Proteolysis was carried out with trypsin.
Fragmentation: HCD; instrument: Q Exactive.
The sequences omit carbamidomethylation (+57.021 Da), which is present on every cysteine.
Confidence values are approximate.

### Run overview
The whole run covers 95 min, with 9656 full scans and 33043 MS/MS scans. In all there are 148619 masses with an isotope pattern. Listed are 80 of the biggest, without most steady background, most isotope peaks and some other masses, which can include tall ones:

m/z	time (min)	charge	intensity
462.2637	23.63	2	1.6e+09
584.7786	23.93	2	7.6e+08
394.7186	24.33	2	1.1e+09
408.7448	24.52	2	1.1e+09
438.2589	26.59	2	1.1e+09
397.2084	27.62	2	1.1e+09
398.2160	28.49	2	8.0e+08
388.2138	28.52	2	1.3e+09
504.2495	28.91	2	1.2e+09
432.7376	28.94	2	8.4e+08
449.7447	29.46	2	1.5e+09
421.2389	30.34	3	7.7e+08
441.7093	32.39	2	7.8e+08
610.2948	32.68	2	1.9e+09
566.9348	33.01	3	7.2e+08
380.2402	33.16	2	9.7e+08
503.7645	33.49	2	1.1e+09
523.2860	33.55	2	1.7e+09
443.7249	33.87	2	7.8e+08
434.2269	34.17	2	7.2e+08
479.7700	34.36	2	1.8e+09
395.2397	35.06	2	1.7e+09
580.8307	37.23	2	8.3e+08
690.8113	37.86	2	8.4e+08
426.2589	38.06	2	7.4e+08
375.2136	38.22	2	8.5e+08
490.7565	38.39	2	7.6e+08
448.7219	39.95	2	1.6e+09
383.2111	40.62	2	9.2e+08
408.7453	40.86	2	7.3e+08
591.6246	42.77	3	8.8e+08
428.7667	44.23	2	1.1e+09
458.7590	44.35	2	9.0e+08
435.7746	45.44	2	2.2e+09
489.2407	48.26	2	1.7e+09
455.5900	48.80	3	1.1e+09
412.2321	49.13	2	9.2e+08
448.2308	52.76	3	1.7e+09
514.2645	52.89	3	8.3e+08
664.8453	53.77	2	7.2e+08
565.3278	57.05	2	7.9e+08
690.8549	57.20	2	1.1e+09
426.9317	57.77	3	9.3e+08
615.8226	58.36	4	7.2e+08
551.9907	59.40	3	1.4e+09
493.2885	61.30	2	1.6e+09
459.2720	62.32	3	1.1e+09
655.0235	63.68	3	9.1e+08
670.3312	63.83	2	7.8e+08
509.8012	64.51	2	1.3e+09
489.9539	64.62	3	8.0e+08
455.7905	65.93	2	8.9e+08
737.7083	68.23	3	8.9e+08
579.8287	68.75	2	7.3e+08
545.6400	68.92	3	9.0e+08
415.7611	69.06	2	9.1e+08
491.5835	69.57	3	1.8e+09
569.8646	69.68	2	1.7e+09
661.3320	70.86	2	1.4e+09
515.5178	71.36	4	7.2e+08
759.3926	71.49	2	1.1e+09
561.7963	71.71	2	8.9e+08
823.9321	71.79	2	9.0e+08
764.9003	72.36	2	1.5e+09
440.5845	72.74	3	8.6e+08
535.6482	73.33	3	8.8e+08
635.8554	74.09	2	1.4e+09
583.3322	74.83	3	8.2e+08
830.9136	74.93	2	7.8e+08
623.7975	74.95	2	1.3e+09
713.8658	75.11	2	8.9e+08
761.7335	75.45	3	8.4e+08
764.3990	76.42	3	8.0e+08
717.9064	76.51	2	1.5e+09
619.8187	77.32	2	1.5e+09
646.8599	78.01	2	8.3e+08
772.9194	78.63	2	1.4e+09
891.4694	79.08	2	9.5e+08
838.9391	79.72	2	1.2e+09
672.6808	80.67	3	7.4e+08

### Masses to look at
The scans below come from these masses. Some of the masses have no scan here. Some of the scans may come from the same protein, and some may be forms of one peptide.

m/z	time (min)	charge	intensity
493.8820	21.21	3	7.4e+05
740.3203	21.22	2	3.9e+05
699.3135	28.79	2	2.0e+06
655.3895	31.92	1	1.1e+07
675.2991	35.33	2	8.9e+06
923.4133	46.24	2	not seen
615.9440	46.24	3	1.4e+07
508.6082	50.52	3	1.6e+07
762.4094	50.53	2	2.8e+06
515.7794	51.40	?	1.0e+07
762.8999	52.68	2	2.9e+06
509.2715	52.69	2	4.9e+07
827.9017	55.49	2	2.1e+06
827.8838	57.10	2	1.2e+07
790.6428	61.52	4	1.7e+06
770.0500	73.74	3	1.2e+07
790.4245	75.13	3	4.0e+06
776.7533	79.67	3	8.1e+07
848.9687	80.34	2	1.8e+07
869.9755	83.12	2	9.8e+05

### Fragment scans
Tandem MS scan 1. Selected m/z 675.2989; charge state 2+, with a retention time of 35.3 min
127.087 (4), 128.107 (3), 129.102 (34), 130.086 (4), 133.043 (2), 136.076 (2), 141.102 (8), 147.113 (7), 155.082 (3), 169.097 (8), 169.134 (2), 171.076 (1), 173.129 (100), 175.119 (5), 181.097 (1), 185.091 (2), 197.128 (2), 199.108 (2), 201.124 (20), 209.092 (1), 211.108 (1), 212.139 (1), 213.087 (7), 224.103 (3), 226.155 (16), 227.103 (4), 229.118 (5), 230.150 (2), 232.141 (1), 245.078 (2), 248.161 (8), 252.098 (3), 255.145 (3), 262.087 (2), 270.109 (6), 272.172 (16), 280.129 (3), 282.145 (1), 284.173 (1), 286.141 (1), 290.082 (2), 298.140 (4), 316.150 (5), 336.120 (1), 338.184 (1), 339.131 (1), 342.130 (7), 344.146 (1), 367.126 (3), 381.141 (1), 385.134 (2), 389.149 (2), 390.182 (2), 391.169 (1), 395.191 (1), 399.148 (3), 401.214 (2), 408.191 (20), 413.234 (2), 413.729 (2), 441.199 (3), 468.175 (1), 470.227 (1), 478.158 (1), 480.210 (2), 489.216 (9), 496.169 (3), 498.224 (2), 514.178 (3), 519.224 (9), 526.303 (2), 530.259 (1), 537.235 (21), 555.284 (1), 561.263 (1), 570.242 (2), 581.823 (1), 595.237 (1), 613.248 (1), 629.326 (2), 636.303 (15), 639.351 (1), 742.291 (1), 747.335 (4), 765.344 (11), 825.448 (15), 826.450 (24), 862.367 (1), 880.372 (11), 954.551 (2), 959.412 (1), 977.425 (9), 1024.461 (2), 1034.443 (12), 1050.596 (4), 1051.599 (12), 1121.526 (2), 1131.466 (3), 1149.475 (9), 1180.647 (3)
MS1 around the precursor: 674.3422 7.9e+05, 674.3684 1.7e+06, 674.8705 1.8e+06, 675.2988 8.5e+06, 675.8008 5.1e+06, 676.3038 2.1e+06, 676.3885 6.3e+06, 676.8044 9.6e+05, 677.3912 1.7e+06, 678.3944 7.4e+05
Annotated peaks: 147.11 = y1, 248.16 = y2, 408.19 = y3, 537.24 = y4, 636.30 = y5, 765.34 = y6, 880.37 = y7, 977.43 = y8, 489.22 = y8++, 1034.44 = y9, 1149.48 = y10, 201.12 = b2, 316.15 = b3, 470.23 = b5, 129.10 = y1-H2O, 130.09 = y1-NH3, 230.15 = y2-H2O, 390.18 = y3-H2O, 391.17 = y3-NH3, 519.22 = y4-H2O, 747.34 = y6-H2O, 862.37 = y7-H2O, 959.41 = y8-H2O, 480.21 = y8-H2O++, 1131.47 = y10-H2O, 298.14 = b3-H2O, 173.13 = a2, 127.09 = internal GP-CO, 155.08 = internal GP, 185.09 = internal PD-CO, 213.09 = internal PD, 229.12 = internal LD, 245.08 = internal DE, 262.09 = internal CT, 270.11 = internal DGP, 286.14 = internal LDG, 290.08 = internal EC, 342.13 = internal PDE, 344.15 = internal DEV, 385.13 = internal DGPD, 389.15 = internal VEC, 399.15 = internal GPDE, 441.20 = internal PDEV, 570.24 = internal PDEVE, 133.04 = immonium C(cam)
Hits:
1. SLDGPDEVECTK (0.99)

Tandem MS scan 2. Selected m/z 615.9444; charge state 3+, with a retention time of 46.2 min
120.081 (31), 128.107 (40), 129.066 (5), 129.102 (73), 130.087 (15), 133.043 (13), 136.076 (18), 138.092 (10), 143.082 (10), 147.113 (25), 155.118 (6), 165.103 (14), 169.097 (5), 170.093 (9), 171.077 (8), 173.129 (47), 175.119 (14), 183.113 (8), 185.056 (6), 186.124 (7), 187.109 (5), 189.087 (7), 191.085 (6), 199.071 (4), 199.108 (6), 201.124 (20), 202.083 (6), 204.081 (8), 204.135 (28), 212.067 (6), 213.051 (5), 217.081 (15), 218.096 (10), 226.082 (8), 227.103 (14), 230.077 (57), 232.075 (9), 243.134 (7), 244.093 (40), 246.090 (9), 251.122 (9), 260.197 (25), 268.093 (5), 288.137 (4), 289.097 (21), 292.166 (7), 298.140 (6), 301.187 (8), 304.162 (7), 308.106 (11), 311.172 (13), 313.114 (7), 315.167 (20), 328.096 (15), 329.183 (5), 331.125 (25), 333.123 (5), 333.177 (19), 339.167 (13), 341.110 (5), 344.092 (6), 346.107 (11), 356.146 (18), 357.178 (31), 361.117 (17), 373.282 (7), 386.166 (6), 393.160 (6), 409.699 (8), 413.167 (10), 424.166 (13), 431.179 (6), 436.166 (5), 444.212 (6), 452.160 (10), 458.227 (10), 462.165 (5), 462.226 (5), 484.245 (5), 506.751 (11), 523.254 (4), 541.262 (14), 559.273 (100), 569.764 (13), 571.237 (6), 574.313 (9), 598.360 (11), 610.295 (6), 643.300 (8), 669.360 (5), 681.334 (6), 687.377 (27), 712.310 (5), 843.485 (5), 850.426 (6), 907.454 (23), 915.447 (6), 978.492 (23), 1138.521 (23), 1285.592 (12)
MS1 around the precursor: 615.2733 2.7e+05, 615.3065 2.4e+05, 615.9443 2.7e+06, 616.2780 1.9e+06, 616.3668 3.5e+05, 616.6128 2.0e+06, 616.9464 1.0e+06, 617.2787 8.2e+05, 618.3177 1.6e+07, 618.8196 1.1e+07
Annotated peaks: 147.11 = y1, 204.14 = y2, 333.18 = y3, 559.27 = y5, 850.43 = y7, 907.45 = y8, 978.49 = y9, 1138.52 = y10, 569.76 = y10++, 1285.59 = y11, 643.30 = y11++, 201.12 = b2, 129.10 = y1-H2O, 130.09 = y1-NH3, 186.12 = y2-H2O, 187.11 = y2-NH3, 315.17 = y3-H2O, 444.21 = y4-H2O, 541.26 = y5-H2O, 669.36 = y6-H2O, 183.11 = b2-H2O, 298.14 = b3-H2O, 413.17 = b4-NH3, 173.13 = a2, 289.10 = internal CAG, 313.11 = internal TDN-H2O, 331.13 = internal TDN, 356.15 = internal PEE, 361.12 = internal DNM, 393.16 = internal NMF, 436.17 = internal FCAG, 452.16 = internal CAGY, 462.17 = internal TDNM, 484.25 = internal KPEE, 120.08 = immonium F, 133.04 = immonium C(cam), 136.08 = immonium Y
Hits:
1. VTDNMFCAGYKPEEGK (0.99)

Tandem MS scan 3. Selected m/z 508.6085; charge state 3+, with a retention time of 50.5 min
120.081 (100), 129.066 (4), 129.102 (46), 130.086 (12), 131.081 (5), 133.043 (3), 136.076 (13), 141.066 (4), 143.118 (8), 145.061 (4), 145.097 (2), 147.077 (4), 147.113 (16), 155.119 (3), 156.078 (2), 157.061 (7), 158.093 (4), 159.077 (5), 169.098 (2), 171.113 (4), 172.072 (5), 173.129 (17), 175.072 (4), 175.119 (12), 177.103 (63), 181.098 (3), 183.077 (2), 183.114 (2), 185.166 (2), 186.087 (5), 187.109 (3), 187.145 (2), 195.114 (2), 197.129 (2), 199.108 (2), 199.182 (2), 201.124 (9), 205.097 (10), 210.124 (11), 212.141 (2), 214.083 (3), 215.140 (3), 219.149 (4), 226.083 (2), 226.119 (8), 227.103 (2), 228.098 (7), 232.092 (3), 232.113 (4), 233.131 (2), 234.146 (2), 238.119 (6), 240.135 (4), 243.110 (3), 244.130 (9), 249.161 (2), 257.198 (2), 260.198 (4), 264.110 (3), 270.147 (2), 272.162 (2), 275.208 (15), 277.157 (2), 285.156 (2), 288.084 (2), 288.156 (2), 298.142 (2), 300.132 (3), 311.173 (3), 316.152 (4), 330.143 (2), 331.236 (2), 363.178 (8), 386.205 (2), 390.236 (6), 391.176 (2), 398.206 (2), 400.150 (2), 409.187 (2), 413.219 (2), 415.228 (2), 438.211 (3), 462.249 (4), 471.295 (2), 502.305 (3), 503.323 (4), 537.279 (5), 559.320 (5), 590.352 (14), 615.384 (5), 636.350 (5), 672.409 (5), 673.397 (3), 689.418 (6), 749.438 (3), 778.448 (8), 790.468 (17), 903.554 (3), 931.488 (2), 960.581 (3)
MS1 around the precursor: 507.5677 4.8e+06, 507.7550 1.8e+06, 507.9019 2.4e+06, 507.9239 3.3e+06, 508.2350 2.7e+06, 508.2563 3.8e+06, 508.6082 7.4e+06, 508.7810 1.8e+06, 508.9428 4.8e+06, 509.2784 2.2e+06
Annotated peaks: 147.11 = y1, 275.21 = y2, 390.24 = y3, 503.32 = y4, 590.35 = y5, 689.42 = y6, 790.47 = y7, 903.55 = y8, 960.58 = y9, 205.10 = b2, 129.10 = y1-H2O, 130.09 = y1-NH3, 257.20 = y2-H2O, 187.11 = y3-NH3++, 177.10 = a2, 131.08 = internal SA-CO, 141.07 = internal SA-H2O, 143.12 = internal GI-CO, 147.08 = internal SS-CO, 157.06 = internal SS-H2O, 158.09 = internal AN-CO, 159.08 = internal SA, 171.11 = internal GI, 172.07 = internal NG, 173.13 = internal TV-CO, 175.07 = internal SS, 183.11 = internal TV-H2O, 186.09 = internal AN, 187.15 = internal IT-CO, 197.13 = internal IT-H2O, 201.12 = internal TV, 215.14 = internal IT, 243.11 = internal ANG, 244.13 = internal DK, 270.15 = internal TVS-H2O, 272.16 = internal GIT, 285.16 = internal NGI, 288.16 = internal TVS, 298.14 = internal SLD-H2O, 316.15 = internal SLD, 330.14 = internal SANG, 386.21 = internal NGIT, 120.08 = immonium F
Hits:
1. GFSSANGITVSLDKK (0.99)

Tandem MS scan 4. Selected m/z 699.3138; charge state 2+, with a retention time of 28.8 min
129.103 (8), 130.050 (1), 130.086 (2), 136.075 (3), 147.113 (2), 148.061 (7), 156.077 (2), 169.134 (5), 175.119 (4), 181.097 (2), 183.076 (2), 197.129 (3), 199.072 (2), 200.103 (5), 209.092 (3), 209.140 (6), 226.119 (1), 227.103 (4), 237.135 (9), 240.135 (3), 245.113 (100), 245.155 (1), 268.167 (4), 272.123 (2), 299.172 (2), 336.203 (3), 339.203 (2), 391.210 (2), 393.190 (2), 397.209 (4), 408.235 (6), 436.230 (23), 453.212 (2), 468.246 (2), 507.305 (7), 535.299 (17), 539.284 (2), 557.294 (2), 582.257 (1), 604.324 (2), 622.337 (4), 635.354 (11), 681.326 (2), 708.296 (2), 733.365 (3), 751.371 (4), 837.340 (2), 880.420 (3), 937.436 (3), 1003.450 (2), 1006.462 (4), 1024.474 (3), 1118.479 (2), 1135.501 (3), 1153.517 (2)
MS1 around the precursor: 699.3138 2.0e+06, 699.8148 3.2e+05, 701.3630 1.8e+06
Annotated peaks: 148.06 = y1, 245.11 = y2, 200.10 = b2, 299.17 = b3, 436.23 = b4, 535.30 = b5, 622.34 = b6, 751.37 = b7, 880.42 = b8, 937.44 = b9, 1024.47 = b10, 1153.52 = b11, 130.05 = y1-H2O, 227.10 = y2-H2O, 183.08 = b2-NH3, 604.32 = b6-H2O, 733.37 = b7-H2O, 1006.46 = b10-H2O, 1135.50 = b11-H2O, 408.24 = a4, 507.31 = a5, 209.14 = internal VH-CO, 237.14 = internal VH, 336.20 = internal VHV, 453.21 = internal HVSE
Hits:
1. AQVHVSEEGSEPE (0.99)

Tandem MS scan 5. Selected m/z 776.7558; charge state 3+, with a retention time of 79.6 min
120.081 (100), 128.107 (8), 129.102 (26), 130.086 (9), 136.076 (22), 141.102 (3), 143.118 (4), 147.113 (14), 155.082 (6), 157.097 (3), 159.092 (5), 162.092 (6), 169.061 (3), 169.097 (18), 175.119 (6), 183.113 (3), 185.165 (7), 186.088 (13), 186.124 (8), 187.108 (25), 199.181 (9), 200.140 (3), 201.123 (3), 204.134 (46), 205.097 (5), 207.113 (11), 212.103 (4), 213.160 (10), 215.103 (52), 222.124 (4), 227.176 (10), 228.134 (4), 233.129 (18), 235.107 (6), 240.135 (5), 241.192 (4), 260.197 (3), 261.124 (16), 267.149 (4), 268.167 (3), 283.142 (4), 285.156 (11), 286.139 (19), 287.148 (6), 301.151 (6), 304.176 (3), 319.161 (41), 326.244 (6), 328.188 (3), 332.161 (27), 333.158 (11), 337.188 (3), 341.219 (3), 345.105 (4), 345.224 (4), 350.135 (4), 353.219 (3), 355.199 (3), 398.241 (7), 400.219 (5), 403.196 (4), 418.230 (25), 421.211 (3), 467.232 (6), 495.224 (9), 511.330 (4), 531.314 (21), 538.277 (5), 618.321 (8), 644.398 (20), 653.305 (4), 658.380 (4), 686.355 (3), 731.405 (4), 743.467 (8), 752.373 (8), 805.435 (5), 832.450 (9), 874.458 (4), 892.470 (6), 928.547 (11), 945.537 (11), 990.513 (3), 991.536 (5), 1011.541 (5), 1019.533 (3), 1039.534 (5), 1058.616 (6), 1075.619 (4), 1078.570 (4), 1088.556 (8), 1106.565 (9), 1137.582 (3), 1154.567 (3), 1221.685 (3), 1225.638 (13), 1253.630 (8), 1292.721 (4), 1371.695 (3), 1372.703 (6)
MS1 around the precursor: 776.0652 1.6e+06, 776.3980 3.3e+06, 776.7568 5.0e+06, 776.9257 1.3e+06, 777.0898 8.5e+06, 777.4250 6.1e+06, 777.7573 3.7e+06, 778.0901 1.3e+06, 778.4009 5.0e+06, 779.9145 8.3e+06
Annotated peaks: 147.11 = y1, 204.13 = y2, 319.16 = y3, 418.23 = y4, 531.31 = y5, 644.40 = y6, 743.47 = y7, 928.55 = y9, 1075.62 = y10, 215.10 = b2, 286.14 = b3, 752.37 = b6, 1019.53 = b9, 1106.57 = b10, 1253.63 = b11, 129.10 = y1-H2O, 130.09 = y1-NH3, 186.12 = y2-H2O, 301.15 = y3-H2O, 400.22 = y4-H2O, 731.41 = y14-H2O++, 1088.56 = b10-H2O, 618.32 = b11-H2O++, 187.11 = a2, 991.54 = a9, 1078.57 = a10, 1225.64 = a11, 155.08 = internal PG, 183.11 = internal LS-H2O, 185.17 = internal VL-CO, 186.09 = internal GQ, 199.18 = internal LL-CO, 200.14 = internal QV-CO, 201.12 = internal LS, 205.10 = internal FG, 207.11 = internal AY-CO, 213.16 = internal VL, 227.18 = internal LL, 228.13 = internal QV, 235.11 = internal AY, 268.17 = internal PGL, 285.16 = internal GQV, 304.18 = internal FR, 326.24 = internal VLL, 328.19 = internal LVD, 333.16 = internal FGQ, 341.22 = internal QVL, 350.14 = internal DAY, 355.20 = internal PGLS, 398.24 = internal GQVL, 538.28 = internal AYFR, 120.08 = immonium F, 136.08 = immonium Y
Hits:
1. VDAYFRPGLSFFGQVLLVDGK (0.99)

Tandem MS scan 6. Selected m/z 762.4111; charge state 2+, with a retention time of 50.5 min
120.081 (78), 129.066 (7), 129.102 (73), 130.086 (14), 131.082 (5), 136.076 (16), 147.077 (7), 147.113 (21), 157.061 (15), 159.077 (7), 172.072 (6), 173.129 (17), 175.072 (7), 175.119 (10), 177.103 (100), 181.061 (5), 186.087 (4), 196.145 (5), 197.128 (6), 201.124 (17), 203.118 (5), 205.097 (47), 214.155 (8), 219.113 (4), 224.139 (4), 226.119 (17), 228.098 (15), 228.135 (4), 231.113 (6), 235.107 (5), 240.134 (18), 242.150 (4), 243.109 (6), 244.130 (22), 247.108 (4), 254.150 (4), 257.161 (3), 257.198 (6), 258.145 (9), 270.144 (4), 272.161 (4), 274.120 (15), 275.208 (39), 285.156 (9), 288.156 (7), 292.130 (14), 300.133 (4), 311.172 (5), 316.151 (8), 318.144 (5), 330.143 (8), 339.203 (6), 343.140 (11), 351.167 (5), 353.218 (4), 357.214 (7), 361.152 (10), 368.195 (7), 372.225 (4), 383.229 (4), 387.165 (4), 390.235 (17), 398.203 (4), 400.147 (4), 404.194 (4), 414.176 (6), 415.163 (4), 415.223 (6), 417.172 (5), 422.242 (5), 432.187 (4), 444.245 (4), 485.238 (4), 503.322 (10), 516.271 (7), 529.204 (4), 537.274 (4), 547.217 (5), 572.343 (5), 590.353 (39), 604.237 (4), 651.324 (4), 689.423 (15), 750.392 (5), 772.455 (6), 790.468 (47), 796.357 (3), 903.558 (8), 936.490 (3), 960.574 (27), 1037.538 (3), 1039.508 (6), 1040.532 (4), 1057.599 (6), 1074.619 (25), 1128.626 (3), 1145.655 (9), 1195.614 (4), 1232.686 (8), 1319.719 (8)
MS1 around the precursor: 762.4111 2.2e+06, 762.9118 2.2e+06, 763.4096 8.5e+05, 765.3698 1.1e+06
Same neutral mass as scan 3, in a different charge state and at about the same time. Shared peaks include that scan's y2, y3, y4, y5, y6, y7, y8 and y9.
Annotated peaks: 147.11 = y1, 275.21 = y2, 390.24 = y3, 503.32 = y4, 590.35 = y5, 689.42 = y6, 790.47 = y7, 903.56 = y8, 960.57 = y9, 1074.62 = y10, 1145.66 = y11, 1232.69 = y12, 1319.72 = y13, 205.10 = b2, 292.13 = b3, 129.10 = y1-H2O, 130.09 = y1-NH3, 257.20 = y2-H2O, 372.23 = y3-H2O, 572.34 = y5-H2O, 772.46 = y7-H2O, 1057.60 = y10-NH3, 1128.63 = y11-NH3, 274.12 = b3-H2O, 361.15 = b4-H2O, 432.19 = b5-H2O, 547.22 = b6-NH3, 604.24 = b7-NH3, 177.10 = a2, 131.08 = internal SA-CO, 147.08 = internal SS-CO, 157.06 = internal SS-H2O, 159.08 = internal SA, 172.07 = internal NG, 173.13 = internal TV-CO, 175.07 = internal SS, 186.09 = internal AN, 201.12 = internal TV, 235.11 = internal FS, 243.11 = internal ANG, 244.13 = internal DK, 254.15 = internal GIT-H2O, 270.14 = internal TVS-H2O, 272.16 = internal GIT, 285.16 = internal NGI, 288.16 = internal TVS, 316.15 = internal SLD, 330.14 = internal SANG, 357.21 = internal LDK, 444.25 = internal SLDK, 120.08 = immonium F
Hits:
1. GFSSANGITVSLDKK (0.99)

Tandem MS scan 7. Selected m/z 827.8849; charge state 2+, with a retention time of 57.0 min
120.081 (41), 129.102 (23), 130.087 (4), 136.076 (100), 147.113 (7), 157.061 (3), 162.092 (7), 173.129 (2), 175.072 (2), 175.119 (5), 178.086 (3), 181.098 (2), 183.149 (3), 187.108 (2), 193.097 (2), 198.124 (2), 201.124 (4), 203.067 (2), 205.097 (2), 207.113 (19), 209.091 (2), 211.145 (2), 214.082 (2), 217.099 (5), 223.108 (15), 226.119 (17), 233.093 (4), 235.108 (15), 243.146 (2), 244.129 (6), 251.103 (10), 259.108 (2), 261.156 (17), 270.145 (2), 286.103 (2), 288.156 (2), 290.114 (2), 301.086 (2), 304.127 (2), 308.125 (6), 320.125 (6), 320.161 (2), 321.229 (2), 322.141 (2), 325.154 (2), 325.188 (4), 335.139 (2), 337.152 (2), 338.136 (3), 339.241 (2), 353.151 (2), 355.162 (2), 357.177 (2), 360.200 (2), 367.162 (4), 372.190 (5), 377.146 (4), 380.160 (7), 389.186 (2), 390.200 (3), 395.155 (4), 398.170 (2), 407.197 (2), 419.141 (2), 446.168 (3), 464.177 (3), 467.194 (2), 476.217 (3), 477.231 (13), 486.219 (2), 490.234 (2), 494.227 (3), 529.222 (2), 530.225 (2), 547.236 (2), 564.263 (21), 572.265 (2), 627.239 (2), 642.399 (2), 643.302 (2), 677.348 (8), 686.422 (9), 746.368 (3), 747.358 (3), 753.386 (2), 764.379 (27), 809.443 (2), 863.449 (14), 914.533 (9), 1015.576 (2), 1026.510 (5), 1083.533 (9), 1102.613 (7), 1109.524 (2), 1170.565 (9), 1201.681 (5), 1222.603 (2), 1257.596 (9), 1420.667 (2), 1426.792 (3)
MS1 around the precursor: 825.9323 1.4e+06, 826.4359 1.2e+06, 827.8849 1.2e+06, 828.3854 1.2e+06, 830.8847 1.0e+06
Annotated peaks: 147.11 = y1, 261.16 = y2, 390.20 = y3, 477.23 = y4, 564.26 = y5, 677.35 = y6, 764.38 = y7, 863.45 = y8, 1026.51 = y9, 1083.53 = y10, 1170.57 = y11, 1257.60 = y12, 1420.67 = y13, 235.11 = b2, 398.17 = b3, 129.10 = y1-H2O, 130.09 = y1-NH3, 243.15 = y2-H2O, 244.13 = y2-NH3, 372.19 = y3-H2O, 547.24 = y5-NH3, 746.37 = y7-H2O, 747.36 = y7-NH3, 217.10 = b2-H2O, 380.16 = b3-H2O, 467.19 = b4-H2O, 207.11 = a2, 157.06 = internal SS-H2O, 173.13 = internal SL-CO, 175.07 = internal SS, 187.11 = internal VS, 201.12 = internal SL, 223.11 = internal SY-CO, 233.09 = internal SY-H2O, 251.10 = internal SY, 270.15 = internal SLS-H2O, 288.16 = internal SLS, 290.11 = internal SGY-H2O, 308.13 = internal SGY, 320.13 = internal SYS-H2O, 320.16 = internal GYV, 338.14 = internal SYS, 395.16 = internal YSSG, 120.08 = immonium F, 136.08 = immonium Y
Hits:
1. FSYSSGYVSLSSENK (0.99)

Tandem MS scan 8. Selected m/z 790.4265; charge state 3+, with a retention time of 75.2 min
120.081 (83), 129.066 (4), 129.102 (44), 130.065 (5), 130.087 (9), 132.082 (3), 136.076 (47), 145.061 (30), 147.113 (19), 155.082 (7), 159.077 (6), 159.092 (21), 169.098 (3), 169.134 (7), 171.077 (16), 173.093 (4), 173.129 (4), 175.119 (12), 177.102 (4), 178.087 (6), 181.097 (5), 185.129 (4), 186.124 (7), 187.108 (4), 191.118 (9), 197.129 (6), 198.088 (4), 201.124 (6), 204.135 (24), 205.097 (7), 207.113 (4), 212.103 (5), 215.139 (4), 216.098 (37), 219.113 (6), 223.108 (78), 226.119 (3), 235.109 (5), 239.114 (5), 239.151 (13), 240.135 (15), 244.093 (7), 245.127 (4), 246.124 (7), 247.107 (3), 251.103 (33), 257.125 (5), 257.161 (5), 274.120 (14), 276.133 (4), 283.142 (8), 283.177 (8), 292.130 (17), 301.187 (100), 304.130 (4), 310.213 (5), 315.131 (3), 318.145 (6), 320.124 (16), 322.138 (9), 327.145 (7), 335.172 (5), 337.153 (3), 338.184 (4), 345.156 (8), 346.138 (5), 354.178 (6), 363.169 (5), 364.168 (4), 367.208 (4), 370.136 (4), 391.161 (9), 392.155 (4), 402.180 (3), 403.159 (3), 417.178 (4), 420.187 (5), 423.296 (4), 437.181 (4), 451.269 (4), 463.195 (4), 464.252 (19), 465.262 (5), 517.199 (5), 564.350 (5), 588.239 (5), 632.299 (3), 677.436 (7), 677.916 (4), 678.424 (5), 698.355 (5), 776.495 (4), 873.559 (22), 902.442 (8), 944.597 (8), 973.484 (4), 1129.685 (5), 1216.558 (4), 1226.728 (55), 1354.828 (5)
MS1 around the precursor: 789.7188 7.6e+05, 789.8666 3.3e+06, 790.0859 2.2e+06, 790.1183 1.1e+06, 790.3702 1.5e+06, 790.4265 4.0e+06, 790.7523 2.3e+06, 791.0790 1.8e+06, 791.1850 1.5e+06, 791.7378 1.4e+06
Annotated peaks: 175.12 = y1, 338.18 = y2, 451.27 = y3, 564.35 = y4, 677.44 = y5, 873.56 = y7, 944.60 = y8, 1129.69 = y10, 1226.73 = y11, 1354.83 = y12, 677.92 = y12++, 251.10 = b2, 322.14 = b3, 304.13 = b3-H2O, 391.16 = b4-H2O, 223.11 = a2, 257.13 = internal GQA, 283.14 = internal PGQ, 283.18 = internal KPG, 310.21 = internal PVL, 327.15 = internal ASW-H2O, 345.16 = internal ASW, 354.18 = internal PGQA, 420.19 = internal YQQ, 423.30 = internal PVLL, 437.18 = internal SWY, 136.08 = immonium Y, 159.09 = immonium W, 678.42 = y12++ M+1
Hits:
1. SYASWYQQKPGQAPVLLIYR as its M+1 isotope (0.90)

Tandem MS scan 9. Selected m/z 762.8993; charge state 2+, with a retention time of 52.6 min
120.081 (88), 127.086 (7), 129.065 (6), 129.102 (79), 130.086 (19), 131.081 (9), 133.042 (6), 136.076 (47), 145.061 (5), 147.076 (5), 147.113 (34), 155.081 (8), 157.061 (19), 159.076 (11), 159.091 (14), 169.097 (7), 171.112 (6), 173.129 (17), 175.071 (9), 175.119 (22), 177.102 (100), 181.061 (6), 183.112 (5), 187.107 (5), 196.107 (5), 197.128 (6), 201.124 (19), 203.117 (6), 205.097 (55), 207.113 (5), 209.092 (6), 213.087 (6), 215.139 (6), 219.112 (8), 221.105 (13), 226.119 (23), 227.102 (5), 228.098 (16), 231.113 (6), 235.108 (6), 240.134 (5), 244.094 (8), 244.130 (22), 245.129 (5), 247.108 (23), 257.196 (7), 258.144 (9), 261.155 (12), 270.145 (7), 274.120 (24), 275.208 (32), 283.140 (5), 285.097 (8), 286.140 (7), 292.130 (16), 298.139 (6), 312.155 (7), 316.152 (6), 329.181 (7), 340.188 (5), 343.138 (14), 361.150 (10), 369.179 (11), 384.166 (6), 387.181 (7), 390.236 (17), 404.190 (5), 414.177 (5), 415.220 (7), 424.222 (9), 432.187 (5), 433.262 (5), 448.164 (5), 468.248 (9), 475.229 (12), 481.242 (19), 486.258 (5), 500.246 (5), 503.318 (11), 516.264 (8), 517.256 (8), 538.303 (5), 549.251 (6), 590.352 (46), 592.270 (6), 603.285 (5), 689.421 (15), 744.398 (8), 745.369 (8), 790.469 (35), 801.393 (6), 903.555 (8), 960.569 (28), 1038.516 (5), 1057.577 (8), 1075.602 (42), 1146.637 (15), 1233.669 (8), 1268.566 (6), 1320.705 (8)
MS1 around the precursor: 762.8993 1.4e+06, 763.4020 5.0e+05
Relative to scan 6, the neutral mass is about 0.98 Da heavier. Shared peaks include scan 6's y2, y3, y4, y5, y6, y7, y8 and y9. Shifted by that mass: that scan's y10 to 1075.60, y11 to 1146.64, y12 to 1233.67, y13 to 1320.71.
Annotated peaks: 147.11 = y1, 275.21 = y2, 390.24 = y3, 503.32 = y4, 590.35 = y5, 689.42 = y6, 790.47 = y7, 903.56 = y8, 960.57 = y9, 1075.60 = y10, 538.30 = y10++, 1146.64 = y11, 1233.67 = y12, 1320.71 = y13, 205.10 = b2, 292.13 = b3, 129.10 = y1-H2O, 130.09 = y1-NH3, 257.20 = y2-H2O, 274.12 = b3-H2O, 361.15 = b4-H2O, 432.19 = b5-H2O, 177.10 = a2, 131.08 = internal SA-CO, 147.08 = internal SS-CO, 157.06 = internal SS-H2O, 159.08 = internal SA, 169.10 = internal VS-H2O, 171.11 = internal GI, 173.13 = internal TV-CO, 175.07 = internal SS, 183.11 = internal TV-H2O, 187.11 = internal VS, 197.13 = internal IT-H2O, 201.12 = internal TV, 207.11 = internal FS-CO, 215.14 = internal IT, 235.11 = internal FS, 244.09 = internal AN(deam)G, 244.13 = internal DK, 286.14 = internal N(deam)GI, 298.14 = internal SLD-H2O, 316.15 = internal SLD, 415.22 = internal VSLD, 120.08 = immonium F
Hits:
1. GFSSAN(deam)GITVSLDKK (0.99)

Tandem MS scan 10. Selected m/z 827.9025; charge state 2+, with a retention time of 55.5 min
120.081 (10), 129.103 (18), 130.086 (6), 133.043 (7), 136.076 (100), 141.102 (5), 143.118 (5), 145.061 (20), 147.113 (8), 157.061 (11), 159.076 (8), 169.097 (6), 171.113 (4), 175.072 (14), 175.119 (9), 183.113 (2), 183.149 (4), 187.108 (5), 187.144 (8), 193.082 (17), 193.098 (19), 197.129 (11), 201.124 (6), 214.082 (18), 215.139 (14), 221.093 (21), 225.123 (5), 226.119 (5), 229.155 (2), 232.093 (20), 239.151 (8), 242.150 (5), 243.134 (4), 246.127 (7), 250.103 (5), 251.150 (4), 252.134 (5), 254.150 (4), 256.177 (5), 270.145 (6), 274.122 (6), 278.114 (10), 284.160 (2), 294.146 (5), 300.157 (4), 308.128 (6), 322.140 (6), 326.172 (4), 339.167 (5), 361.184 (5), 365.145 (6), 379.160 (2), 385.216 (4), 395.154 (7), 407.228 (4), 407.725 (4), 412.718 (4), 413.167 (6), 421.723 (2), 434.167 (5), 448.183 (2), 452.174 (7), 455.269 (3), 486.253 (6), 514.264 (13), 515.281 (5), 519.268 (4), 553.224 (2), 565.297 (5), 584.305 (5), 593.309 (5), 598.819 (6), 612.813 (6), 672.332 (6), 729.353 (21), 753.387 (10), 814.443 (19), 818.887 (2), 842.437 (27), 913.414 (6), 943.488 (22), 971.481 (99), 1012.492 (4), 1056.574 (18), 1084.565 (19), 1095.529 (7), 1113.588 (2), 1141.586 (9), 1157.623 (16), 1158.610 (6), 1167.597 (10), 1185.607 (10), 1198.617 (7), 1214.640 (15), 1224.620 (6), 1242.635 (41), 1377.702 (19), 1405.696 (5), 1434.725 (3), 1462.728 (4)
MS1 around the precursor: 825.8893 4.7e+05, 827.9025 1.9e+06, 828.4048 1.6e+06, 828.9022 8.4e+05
Annotated peaks: 193.08 = y2, 250.10 = y3, 413.17 = y4, 256.18 = b2, 385.22 = b3, 514.26 = b4, 672.33 = b6, 729.35 = b7, 842.44 = b8, 421.72 = b8++, 971.48 = b9, 1084.57 = b10, 1185.61 = b11, 593.31 = b11++, 1242.64 = b12, 1405.70 = b13, 1462.73 = b14, 175.07 = y2-H2O, 232.09 = y3-H2O, 395.15 = y4-H2O, 452.17 = y5-H2O, 553.22 = y6-H2O, 239.15 = b2-NH3, 412.72 = b8-H2O++, 1167.60 = b11-H2O, 584.31 = b11-H2O++, 1224.62 = b12-H2O, 612.81 = b12-H2O++, 814.44 = a8, 943.49 = a9, 1056.57 = a10, 1157.62 = a11, 1214.64 = a12, 1377.70 = a13, 1434.73 = a14, 818.89 = prec-H2O++, 143.12 = internal GL-CO, 145.06 = internal GS, 159.08 = internal GT, 171.11 = internal GL, 187.14 = internal LT-CO, 193.10 = internal GY-CO, 197.13 = internal LT-H2O, 215.14 = internal LT, 221.09 = internal GY, 225.12 = internal LE-H2O, 243.13 = internal LE, 278.11 = internal GYG, 300.16 = internal GLE, 322.14 = internal TGY, 365.15 = internal GYGS, 379.16 = internal TGYG, 136.08 = immonium Y
Hits:
1. VREEGTGLELTGYGSS (0.99)

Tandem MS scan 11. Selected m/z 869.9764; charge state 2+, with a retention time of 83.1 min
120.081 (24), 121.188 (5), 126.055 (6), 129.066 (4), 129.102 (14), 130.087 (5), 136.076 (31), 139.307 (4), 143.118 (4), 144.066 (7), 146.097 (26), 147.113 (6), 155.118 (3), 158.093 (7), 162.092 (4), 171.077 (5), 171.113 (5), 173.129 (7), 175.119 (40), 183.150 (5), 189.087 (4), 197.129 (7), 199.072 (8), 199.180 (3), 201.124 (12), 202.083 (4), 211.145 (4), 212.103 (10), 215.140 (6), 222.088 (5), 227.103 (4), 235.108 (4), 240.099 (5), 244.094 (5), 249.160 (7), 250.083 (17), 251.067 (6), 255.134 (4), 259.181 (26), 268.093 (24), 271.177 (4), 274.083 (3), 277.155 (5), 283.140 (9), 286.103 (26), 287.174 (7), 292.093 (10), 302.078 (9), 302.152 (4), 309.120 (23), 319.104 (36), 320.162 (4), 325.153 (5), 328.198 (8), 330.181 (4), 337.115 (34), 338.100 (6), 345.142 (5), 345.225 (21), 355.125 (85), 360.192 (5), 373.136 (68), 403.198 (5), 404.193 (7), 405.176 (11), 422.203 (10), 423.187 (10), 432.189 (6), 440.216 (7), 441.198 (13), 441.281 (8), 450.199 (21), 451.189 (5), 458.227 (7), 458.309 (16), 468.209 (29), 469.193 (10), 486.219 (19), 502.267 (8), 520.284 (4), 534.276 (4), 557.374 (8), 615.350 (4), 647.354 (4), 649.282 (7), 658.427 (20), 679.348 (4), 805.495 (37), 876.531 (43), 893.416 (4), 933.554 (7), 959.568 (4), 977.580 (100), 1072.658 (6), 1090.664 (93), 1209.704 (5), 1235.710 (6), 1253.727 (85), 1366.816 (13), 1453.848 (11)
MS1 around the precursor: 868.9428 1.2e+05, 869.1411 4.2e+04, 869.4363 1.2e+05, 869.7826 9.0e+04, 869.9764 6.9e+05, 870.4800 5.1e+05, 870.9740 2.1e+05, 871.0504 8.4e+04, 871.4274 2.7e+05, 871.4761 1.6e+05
Annotated peaks: 175.12 = y1, 345.23 = y3, 458.31 = y4, 557.37 = y5, 658.43 = y6, 805.50 = y7, 876.53 = y8, 977.58 = y9, 1090.66 = y10, 1253.73 = y11, 1366.82 = y12, 1453.85 = y13, 286.10 = b2, 373.14 = b3, 486.22 = b4, 649.28 = b5, 158.09 = y1-NH3, 271.18 = y2-NH3, 328.20 = y3-NH3, 441.28 = y4-NH3, 959.57 = y9-H2O, 1072.66 = y10-H2O, 1235.71 = y11-H2O, 268.09 = b2-H2O, 355.13 = b3-H2O, 468.21 = b4-H2O, 469.19 = b4-NH3, 144.07 = a1, 345.14 = a3, 458.23 = a4, 143.12 = internal IG-CO, 171.11 = internal IG, 173.13 = internal SL-CO, 197.13 = internal LT-H2O, 201.12 = internal SL, 202.08 = internal NS, 215.14 = internal LT, 249.16 = internal LY-CO, 277.16 = internal LY, 302.15 = internal TAF-H2O, 320.16 = internal TAF, 120.08 = immonium F, 136.08 = immonium Y
Hits:
1. (ac)-ENSLYLTAFTVIGIR (0.85)
2. none of these (0.15)

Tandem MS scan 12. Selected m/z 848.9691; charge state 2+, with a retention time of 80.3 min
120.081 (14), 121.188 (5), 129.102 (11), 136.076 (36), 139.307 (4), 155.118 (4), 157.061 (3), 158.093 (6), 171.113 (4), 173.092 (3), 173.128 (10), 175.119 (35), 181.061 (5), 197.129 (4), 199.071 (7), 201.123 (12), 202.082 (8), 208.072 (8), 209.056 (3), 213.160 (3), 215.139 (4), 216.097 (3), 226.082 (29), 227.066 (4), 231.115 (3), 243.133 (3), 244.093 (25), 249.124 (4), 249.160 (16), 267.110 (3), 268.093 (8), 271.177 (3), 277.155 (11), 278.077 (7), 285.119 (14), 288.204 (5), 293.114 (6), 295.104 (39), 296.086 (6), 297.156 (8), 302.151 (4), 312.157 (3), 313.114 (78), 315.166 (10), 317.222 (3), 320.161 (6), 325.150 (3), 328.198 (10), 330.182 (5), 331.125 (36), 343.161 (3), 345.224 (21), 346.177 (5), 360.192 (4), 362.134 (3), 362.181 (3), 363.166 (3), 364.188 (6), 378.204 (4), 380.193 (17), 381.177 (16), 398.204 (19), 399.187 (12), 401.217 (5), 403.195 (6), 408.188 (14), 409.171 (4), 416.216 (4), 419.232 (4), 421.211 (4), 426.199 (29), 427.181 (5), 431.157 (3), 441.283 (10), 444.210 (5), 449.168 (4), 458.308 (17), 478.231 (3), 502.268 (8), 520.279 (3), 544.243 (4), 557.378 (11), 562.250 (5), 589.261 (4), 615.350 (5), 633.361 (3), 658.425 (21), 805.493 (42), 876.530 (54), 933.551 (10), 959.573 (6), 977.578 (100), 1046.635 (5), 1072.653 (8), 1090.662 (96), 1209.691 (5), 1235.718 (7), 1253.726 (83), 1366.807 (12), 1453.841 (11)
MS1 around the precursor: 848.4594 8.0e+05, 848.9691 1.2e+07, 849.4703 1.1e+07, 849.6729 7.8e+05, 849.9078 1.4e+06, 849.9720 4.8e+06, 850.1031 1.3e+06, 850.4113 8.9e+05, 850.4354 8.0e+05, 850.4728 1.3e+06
Compared with scan 11, this peptide measures about 42.01 Da lighter. Recurring here: that scan's y6, y7, y8, y9, y10, y11, y12 and y13. Moved by the same mass: scan 11's b2 to 244.09, b3 to 331.13, b4 to 444.21.
Annotated peaks: 175.12 = y1, 288.20 = y2, 345.22 = y3, 458.31 = y4, 557.38 = y5, 658.43 = y6, 805.49 = y7, 876.53 = y8, 977.58 = y9, 1090.66 = y10, 1253.73 = y11, 1366.81 = y12, 1453.84 = y13, 244.09 = b2, 331.13 = b3, 444.21 = b4, 158.09 = y1-NH3, 271.18 = y2-NH3, 328.20 = y3-NH3, 441.28 = y4-NH3, 959.57 = y9-H2O, 1072.65 = y10-H2O, 1235.72 = y11-H2O, 226.08 = b2-H2O, 227.07 = b2-NH3, 313.11 = b3-H2O, 426.20 = b4-H2O, 427.18 = b4-NH3, 589.26 = b5-H2O, 216.10 = a2, 416.22 = a4, 171.11 = internal IG, 173.09 = internal TA, 173.13 = internal SL-CO, 197.13 = internal LT-H2O, 201.12 = internal SL, 202.08 = internal NS, 213.16 = internal VI, 215.14 = internal LT, 231.12 = internal FT-H2O, 249.12 = internal FT, 249.16 = internal LY-CO, 277.16 = internal LY, 297.16 = internal NSL-H2O, 302.15 = internal TAF-H2O, 315.17 = internal NSL, 320.16 = internal TAF, 346.18 = internal SLY-H2O, 360.19 = internal YLT-H2O, 364.19 = internal SLY, 378.20 = internal YLT, 419.23 = internal AFTV, 421.21 = internal TAFT, 478.23 = internal NSLY, 120.08 = immonium F, 136.08 = immonium Y
Hits:
1. ENSLYLTAFTVIGIR (0.99)

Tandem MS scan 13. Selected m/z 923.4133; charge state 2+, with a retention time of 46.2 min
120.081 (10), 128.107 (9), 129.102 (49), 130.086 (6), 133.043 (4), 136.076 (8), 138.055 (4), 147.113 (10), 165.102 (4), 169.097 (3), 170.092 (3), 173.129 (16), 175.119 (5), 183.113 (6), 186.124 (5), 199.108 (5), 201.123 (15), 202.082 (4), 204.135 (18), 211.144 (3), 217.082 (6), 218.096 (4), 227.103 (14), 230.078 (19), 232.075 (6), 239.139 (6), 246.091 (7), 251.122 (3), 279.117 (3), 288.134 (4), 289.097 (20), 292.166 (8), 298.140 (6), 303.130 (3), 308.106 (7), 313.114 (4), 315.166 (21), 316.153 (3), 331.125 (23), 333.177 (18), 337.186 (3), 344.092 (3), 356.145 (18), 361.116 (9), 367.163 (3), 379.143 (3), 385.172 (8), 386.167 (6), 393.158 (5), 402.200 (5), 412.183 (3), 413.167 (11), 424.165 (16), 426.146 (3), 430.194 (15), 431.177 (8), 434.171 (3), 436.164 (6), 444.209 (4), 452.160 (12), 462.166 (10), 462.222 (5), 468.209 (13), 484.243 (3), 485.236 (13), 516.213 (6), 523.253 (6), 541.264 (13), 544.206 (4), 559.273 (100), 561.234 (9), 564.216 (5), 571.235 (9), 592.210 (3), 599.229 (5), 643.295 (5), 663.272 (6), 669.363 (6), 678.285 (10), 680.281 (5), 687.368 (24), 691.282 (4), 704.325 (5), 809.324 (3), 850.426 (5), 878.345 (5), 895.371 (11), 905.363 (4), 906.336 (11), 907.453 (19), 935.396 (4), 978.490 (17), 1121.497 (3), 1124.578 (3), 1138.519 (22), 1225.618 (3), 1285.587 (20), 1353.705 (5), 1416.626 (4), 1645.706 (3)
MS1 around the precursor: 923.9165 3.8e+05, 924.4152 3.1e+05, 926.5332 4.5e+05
Same neutral mass as scan 2, in a different charge state and at about the same time. Recurring here: scan 2's y3, y5, y7, y8, y9, y10, y11 and y11++.
Annotated peaks: 147.11 = y1, 204.14 = y2, 333.18 = y3, 462.22 = y4, 559.27 = y5, 687.37 = y6, 850.43 = y7, 907.45 = y8, 978.49 = y9, 1138.52 = y10, 1285.59 = y11, 643.30 = y11++, 1416.63 = y12, 1645.71 = y14, 201.12 = b2, 316.15 = b3, 430.19 = b4, 561.23 = b5, 129.10 = y1-H2O, 130.09 = y1-NH3, 186.12 = y2-H2O, 315.17 = y3-H2O, 444.21 = y4-H2O, 541.26 = y5-H2O, 669.36 = y6-H2O, 1121.50 = y10-NH3, 183.11 = b2-H2O, 298.14 = b3-H2O, 412.18 = b4-H2O, 413.17 = b4-NH3, 544.21 = b5-NH3, 691.28 = b6-NH3, 173.13 = a2, 402.20 = a4, 199.11 = internal PE-CO, 202.08 = internal DN-CO, 217.08 = internal TD, 218.10 = internal NM-CO, 227.10 = internal PE, 230.08 = internal DN, 232.08 = internal CA, 246.09 = internal NM, 251.12 = internal MF-CO, 279.12 = internal MF, 289.10 = internal CAG, 292.17 = internal YK, 308.11 = internal FC, 313.11 = internal TDN-H2O, 331.13 = internal TDN, 356.15 = internal PEE, 361.12 = internal DNM, 379.14 = internal FCA, 393.16 = internal NMF, 436.16 = internal FCAG, 452.16 = internal CAGY, 462.17 = internal TDNM, 484.24 = internal KPEE, 120.08 = immonium F, 133.04 = immonium C(cam), 136.08 = immonium Y
Hits:
1. VTDNMFCAGYKPEEGK (0.99)

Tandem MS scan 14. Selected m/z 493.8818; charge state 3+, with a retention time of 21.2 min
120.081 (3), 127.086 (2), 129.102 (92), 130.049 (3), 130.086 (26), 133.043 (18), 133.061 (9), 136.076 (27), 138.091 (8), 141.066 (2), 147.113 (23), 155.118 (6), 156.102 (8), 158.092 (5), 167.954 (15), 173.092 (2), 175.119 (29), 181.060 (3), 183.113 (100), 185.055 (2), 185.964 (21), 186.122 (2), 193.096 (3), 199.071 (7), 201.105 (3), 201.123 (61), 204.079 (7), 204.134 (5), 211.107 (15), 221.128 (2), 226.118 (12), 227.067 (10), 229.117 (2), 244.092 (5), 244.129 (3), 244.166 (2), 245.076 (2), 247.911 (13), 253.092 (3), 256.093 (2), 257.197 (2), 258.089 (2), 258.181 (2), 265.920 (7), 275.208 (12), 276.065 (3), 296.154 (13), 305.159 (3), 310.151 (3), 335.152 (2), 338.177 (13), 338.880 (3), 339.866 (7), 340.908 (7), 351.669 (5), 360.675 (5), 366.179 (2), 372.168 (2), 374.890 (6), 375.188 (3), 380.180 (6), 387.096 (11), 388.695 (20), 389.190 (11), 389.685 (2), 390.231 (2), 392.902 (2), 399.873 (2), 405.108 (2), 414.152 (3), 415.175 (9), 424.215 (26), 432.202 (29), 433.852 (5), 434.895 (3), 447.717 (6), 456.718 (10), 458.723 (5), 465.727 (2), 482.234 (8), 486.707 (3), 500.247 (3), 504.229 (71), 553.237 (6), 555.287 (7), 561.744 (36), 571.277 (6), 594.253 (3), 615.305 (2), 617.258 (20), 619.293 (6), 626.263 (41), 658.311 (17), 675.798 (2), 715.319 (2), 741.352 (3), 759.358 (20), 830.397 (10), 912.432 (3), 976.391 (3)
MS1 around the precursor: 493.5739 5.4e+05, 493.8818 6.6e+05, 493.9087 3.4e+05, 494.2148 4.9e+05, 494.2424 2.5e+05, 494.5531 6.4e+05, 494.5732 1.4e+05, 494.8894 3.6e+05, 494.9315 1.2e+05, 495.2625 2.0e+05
Annotated peaks: 175.12 = y1, 335.15 = y2, 432.20 = y3, 388.70 = y6++, 424.22 = y7++, 504.23 = y8++, 561.74 = y9++, 626.26 = y10++, 675.80 = y11++, 229.12 = b2, 158.09 = y1-NH3, 415.18 = y3-NH3, 571.28 = y4-NH3, 658.31 = y5-NH3, 759.36 = y6-NH3, 380.18 = y6-NH3++, 830.40 = y7-NH3, 617.26 = y10-H2O++, 211.11 = b2-H2O, 201.12 = a2, 173.09 = internal AT, 227.07 = internal ED-H2O, 245.08 = internal ED, 258.09 = internal PC, 276.07 = internal DC, 387.10 = internal EDC-H2O, 405.11 = internal EDC, 133.04 = immonium C(cam)
Hits:
1. EVEDCATSRPCR (0.99)

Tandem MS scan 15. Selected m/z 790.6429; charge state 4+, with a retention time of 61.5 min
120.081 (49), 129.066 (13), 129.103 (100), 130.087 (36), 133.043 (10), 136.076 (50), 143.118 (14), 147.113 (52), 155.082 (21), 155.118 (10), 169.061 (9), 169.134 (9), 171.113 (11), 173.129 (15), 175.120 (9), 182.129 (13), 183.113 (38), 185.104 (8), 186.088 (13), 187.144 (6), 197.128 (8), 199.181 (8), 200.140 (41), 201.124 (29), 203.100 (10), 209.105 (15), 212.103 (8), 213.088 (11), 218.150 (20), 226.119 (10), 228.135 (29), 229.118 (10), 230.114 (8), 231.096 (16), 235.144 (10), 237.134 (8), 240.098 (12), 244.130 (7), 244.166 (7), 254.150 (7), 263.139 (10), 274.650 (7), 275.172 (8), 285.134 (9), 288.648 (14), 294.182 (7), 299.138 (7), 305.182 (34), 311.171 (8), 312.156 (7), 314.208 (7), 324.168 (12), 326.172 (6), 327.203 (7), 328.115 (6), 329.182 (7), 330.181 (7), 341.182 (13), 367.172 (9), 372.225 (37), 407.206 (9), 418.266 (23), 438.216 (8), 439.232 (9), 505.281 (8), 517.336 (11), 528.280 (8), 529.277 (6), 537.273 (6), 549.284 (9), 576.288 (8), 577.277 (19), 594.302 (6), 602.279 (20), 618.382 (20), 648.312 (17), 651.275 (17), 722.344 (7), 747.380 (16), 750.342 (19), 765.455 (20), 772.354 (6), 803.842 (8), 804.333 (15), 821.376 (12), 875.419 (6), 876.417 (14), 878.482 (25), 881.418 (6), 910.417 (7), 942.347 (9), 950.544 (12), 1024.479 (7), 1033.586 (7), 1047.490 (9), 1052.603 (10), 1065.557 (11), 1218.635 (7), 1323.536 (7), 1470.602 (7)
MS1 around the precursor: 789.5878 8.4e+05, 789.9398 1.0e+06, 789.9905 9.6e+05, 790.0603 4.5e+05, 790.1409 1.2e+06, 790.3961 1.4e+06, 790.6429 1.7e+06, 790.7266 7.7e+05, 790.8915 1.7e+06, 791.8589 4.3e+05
Annotated peaks: 147.11 = y1, 218.15 = y2, 305.18 = y3, 418.27 = y4, 517.34 = y5, 618.38 = y6, 765.46 = y7, 1065.56 = y10, 228.14 = b2, 329.18 = b3, 594.30 = b5, 129.10 = y1-H2O, 130.09 = y1-NH3, 201.12 = y2-NH3, 311.17 = b3-H2O, 312.16 = b3-NH3, 439.23 = b4-H2O, 576.29 = b5-H2O, 577.28 = b5-NH3, 288.65 = b5-H2O++, 648.31 = b6-NH3, 324.17 = b6-H2O++, 747.38 = b7-NH3, 876.42 = b8-NH3, 1047.49 = b10-H2O, 1323.54 = b12-NH3, 1470.60 = b13-NH3, 803.84 = b14-H2O++, 804.33 = b14-NH3++, 910.42 = b16-NH3++, 200.14 = a2, 143.12 = internal AV-CO, 171.11 = internal AV, 186.09 = internal GQ, 209.11 = internal HA, 212.10 = internal TQ-H2O, 229.12 = internal VE, 230.11 = internal TQ, 237.13 = internal HV, 285.13 = internal FH, 314.21 = internal TVL, 367.17 = internal TQH, 120.08 = immonium F, 133.04 = immonium C(cam)
Hits:
1. QVTQHAVEGDCDFHVLKQDGQFTVLSAK as its M+2 isotope (0.90)

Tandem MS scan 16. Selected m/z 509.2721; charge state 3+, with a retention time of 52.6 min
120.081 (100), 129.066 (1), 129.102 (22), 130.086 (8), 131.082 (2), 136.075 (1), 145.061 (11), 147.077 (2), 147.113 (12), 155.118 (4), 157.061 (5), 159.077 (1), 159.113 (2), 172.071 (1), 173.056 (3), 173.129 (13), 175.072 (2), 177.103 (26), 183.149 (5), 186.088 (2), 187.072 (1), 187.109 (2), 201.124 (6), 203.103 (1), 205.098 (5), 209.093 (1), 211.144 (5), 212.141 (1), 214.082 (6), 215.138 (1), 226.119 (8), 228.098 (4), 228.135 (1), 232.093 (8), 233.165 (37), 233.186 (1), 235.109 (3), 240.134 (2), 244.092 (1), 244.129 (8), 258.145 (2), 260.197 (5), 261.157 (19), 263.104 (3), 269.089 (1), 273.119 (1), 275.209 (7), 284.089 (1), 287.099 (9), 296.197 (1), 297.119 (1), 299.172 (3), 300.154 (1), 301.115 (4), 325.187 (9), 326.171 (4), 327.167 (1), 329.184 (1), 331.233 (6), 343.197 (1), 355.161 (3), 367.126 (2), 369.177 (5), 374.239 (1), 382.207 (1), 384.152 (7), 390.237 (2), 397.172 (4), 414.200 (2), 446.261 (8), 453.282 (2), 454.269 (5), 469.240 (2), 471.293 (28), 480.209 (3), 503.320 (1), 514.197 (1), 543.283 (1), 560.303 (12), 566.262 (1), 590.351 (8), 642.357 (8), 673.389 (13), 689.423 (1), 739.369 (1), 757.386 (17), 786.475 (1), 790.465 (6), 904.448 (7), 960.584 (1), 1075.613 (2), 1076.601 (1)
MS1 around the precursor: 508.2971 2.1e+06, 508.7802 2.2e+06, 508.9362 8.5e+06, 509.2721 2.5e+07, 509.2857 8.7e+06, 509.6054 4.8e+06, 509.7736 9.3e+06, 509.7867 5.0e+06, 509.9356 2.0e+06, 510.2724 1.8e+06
Annotated peaks: 147.11 = y1, 275.21 = y2, 390.24 = y3, 503.32 = y4, 590.35 = y5, 689.42 = y6, 790.47 = y7, 960.58 = y9, 1075.61 = y10, 205.10 = b2, 129.10 = y1-H2O, 130.09 = y1-NH3, 187.11 = y3-NH3++, 177.10 = a2, 244.09 = internal AN(deam)G, 120.08 = immonium F
Hits:
1. GFSSAN(deam)GITVSLDKK as its M+1 isotope (0.90)

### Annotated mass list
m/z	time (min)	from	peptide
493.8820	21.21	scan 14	EVEDCATSRPCR
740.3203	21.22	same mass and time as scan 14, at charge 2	EVEDCATSRPCR
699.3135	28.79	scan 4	AQVHVSEEGSEPE
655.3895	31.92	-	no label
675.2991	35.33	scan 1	SLDGPDEVECTK
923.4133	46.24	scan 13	VTDNMFCAGYKPEEGK
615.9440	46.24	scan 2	VTDNMFCAGYKPEEGK
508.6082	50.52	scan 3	GFSSANGITVSLDKK
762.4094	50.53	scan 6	GFSSANGITVSLDKK
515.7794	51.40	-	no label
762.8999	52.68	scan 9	GFSSAN(deam)GITVSLDKK
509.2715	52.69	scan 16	GFSSAN(deam)GITVSLDKK as its M+1 isotope
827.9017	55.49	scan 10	VREEGTGLELTGYGSS
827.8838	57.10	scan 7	FSYSSGYVSLSSENK
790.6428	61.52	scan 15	QVTQHAVEGDCDFHVLKQDGQFTVLSAK as its M+2 isotope
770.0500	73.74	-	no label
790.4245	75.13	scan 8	SYASWYQQKPGQAPVLLIYR as its M+1 isotope
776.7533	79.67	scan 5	VDAYFRPGLSFFGQVLLVDGK
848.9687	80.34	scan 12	ENSLYLTAFTVIGIR
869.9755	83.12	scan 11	(ac)-ENSLYLTAFTVIGIR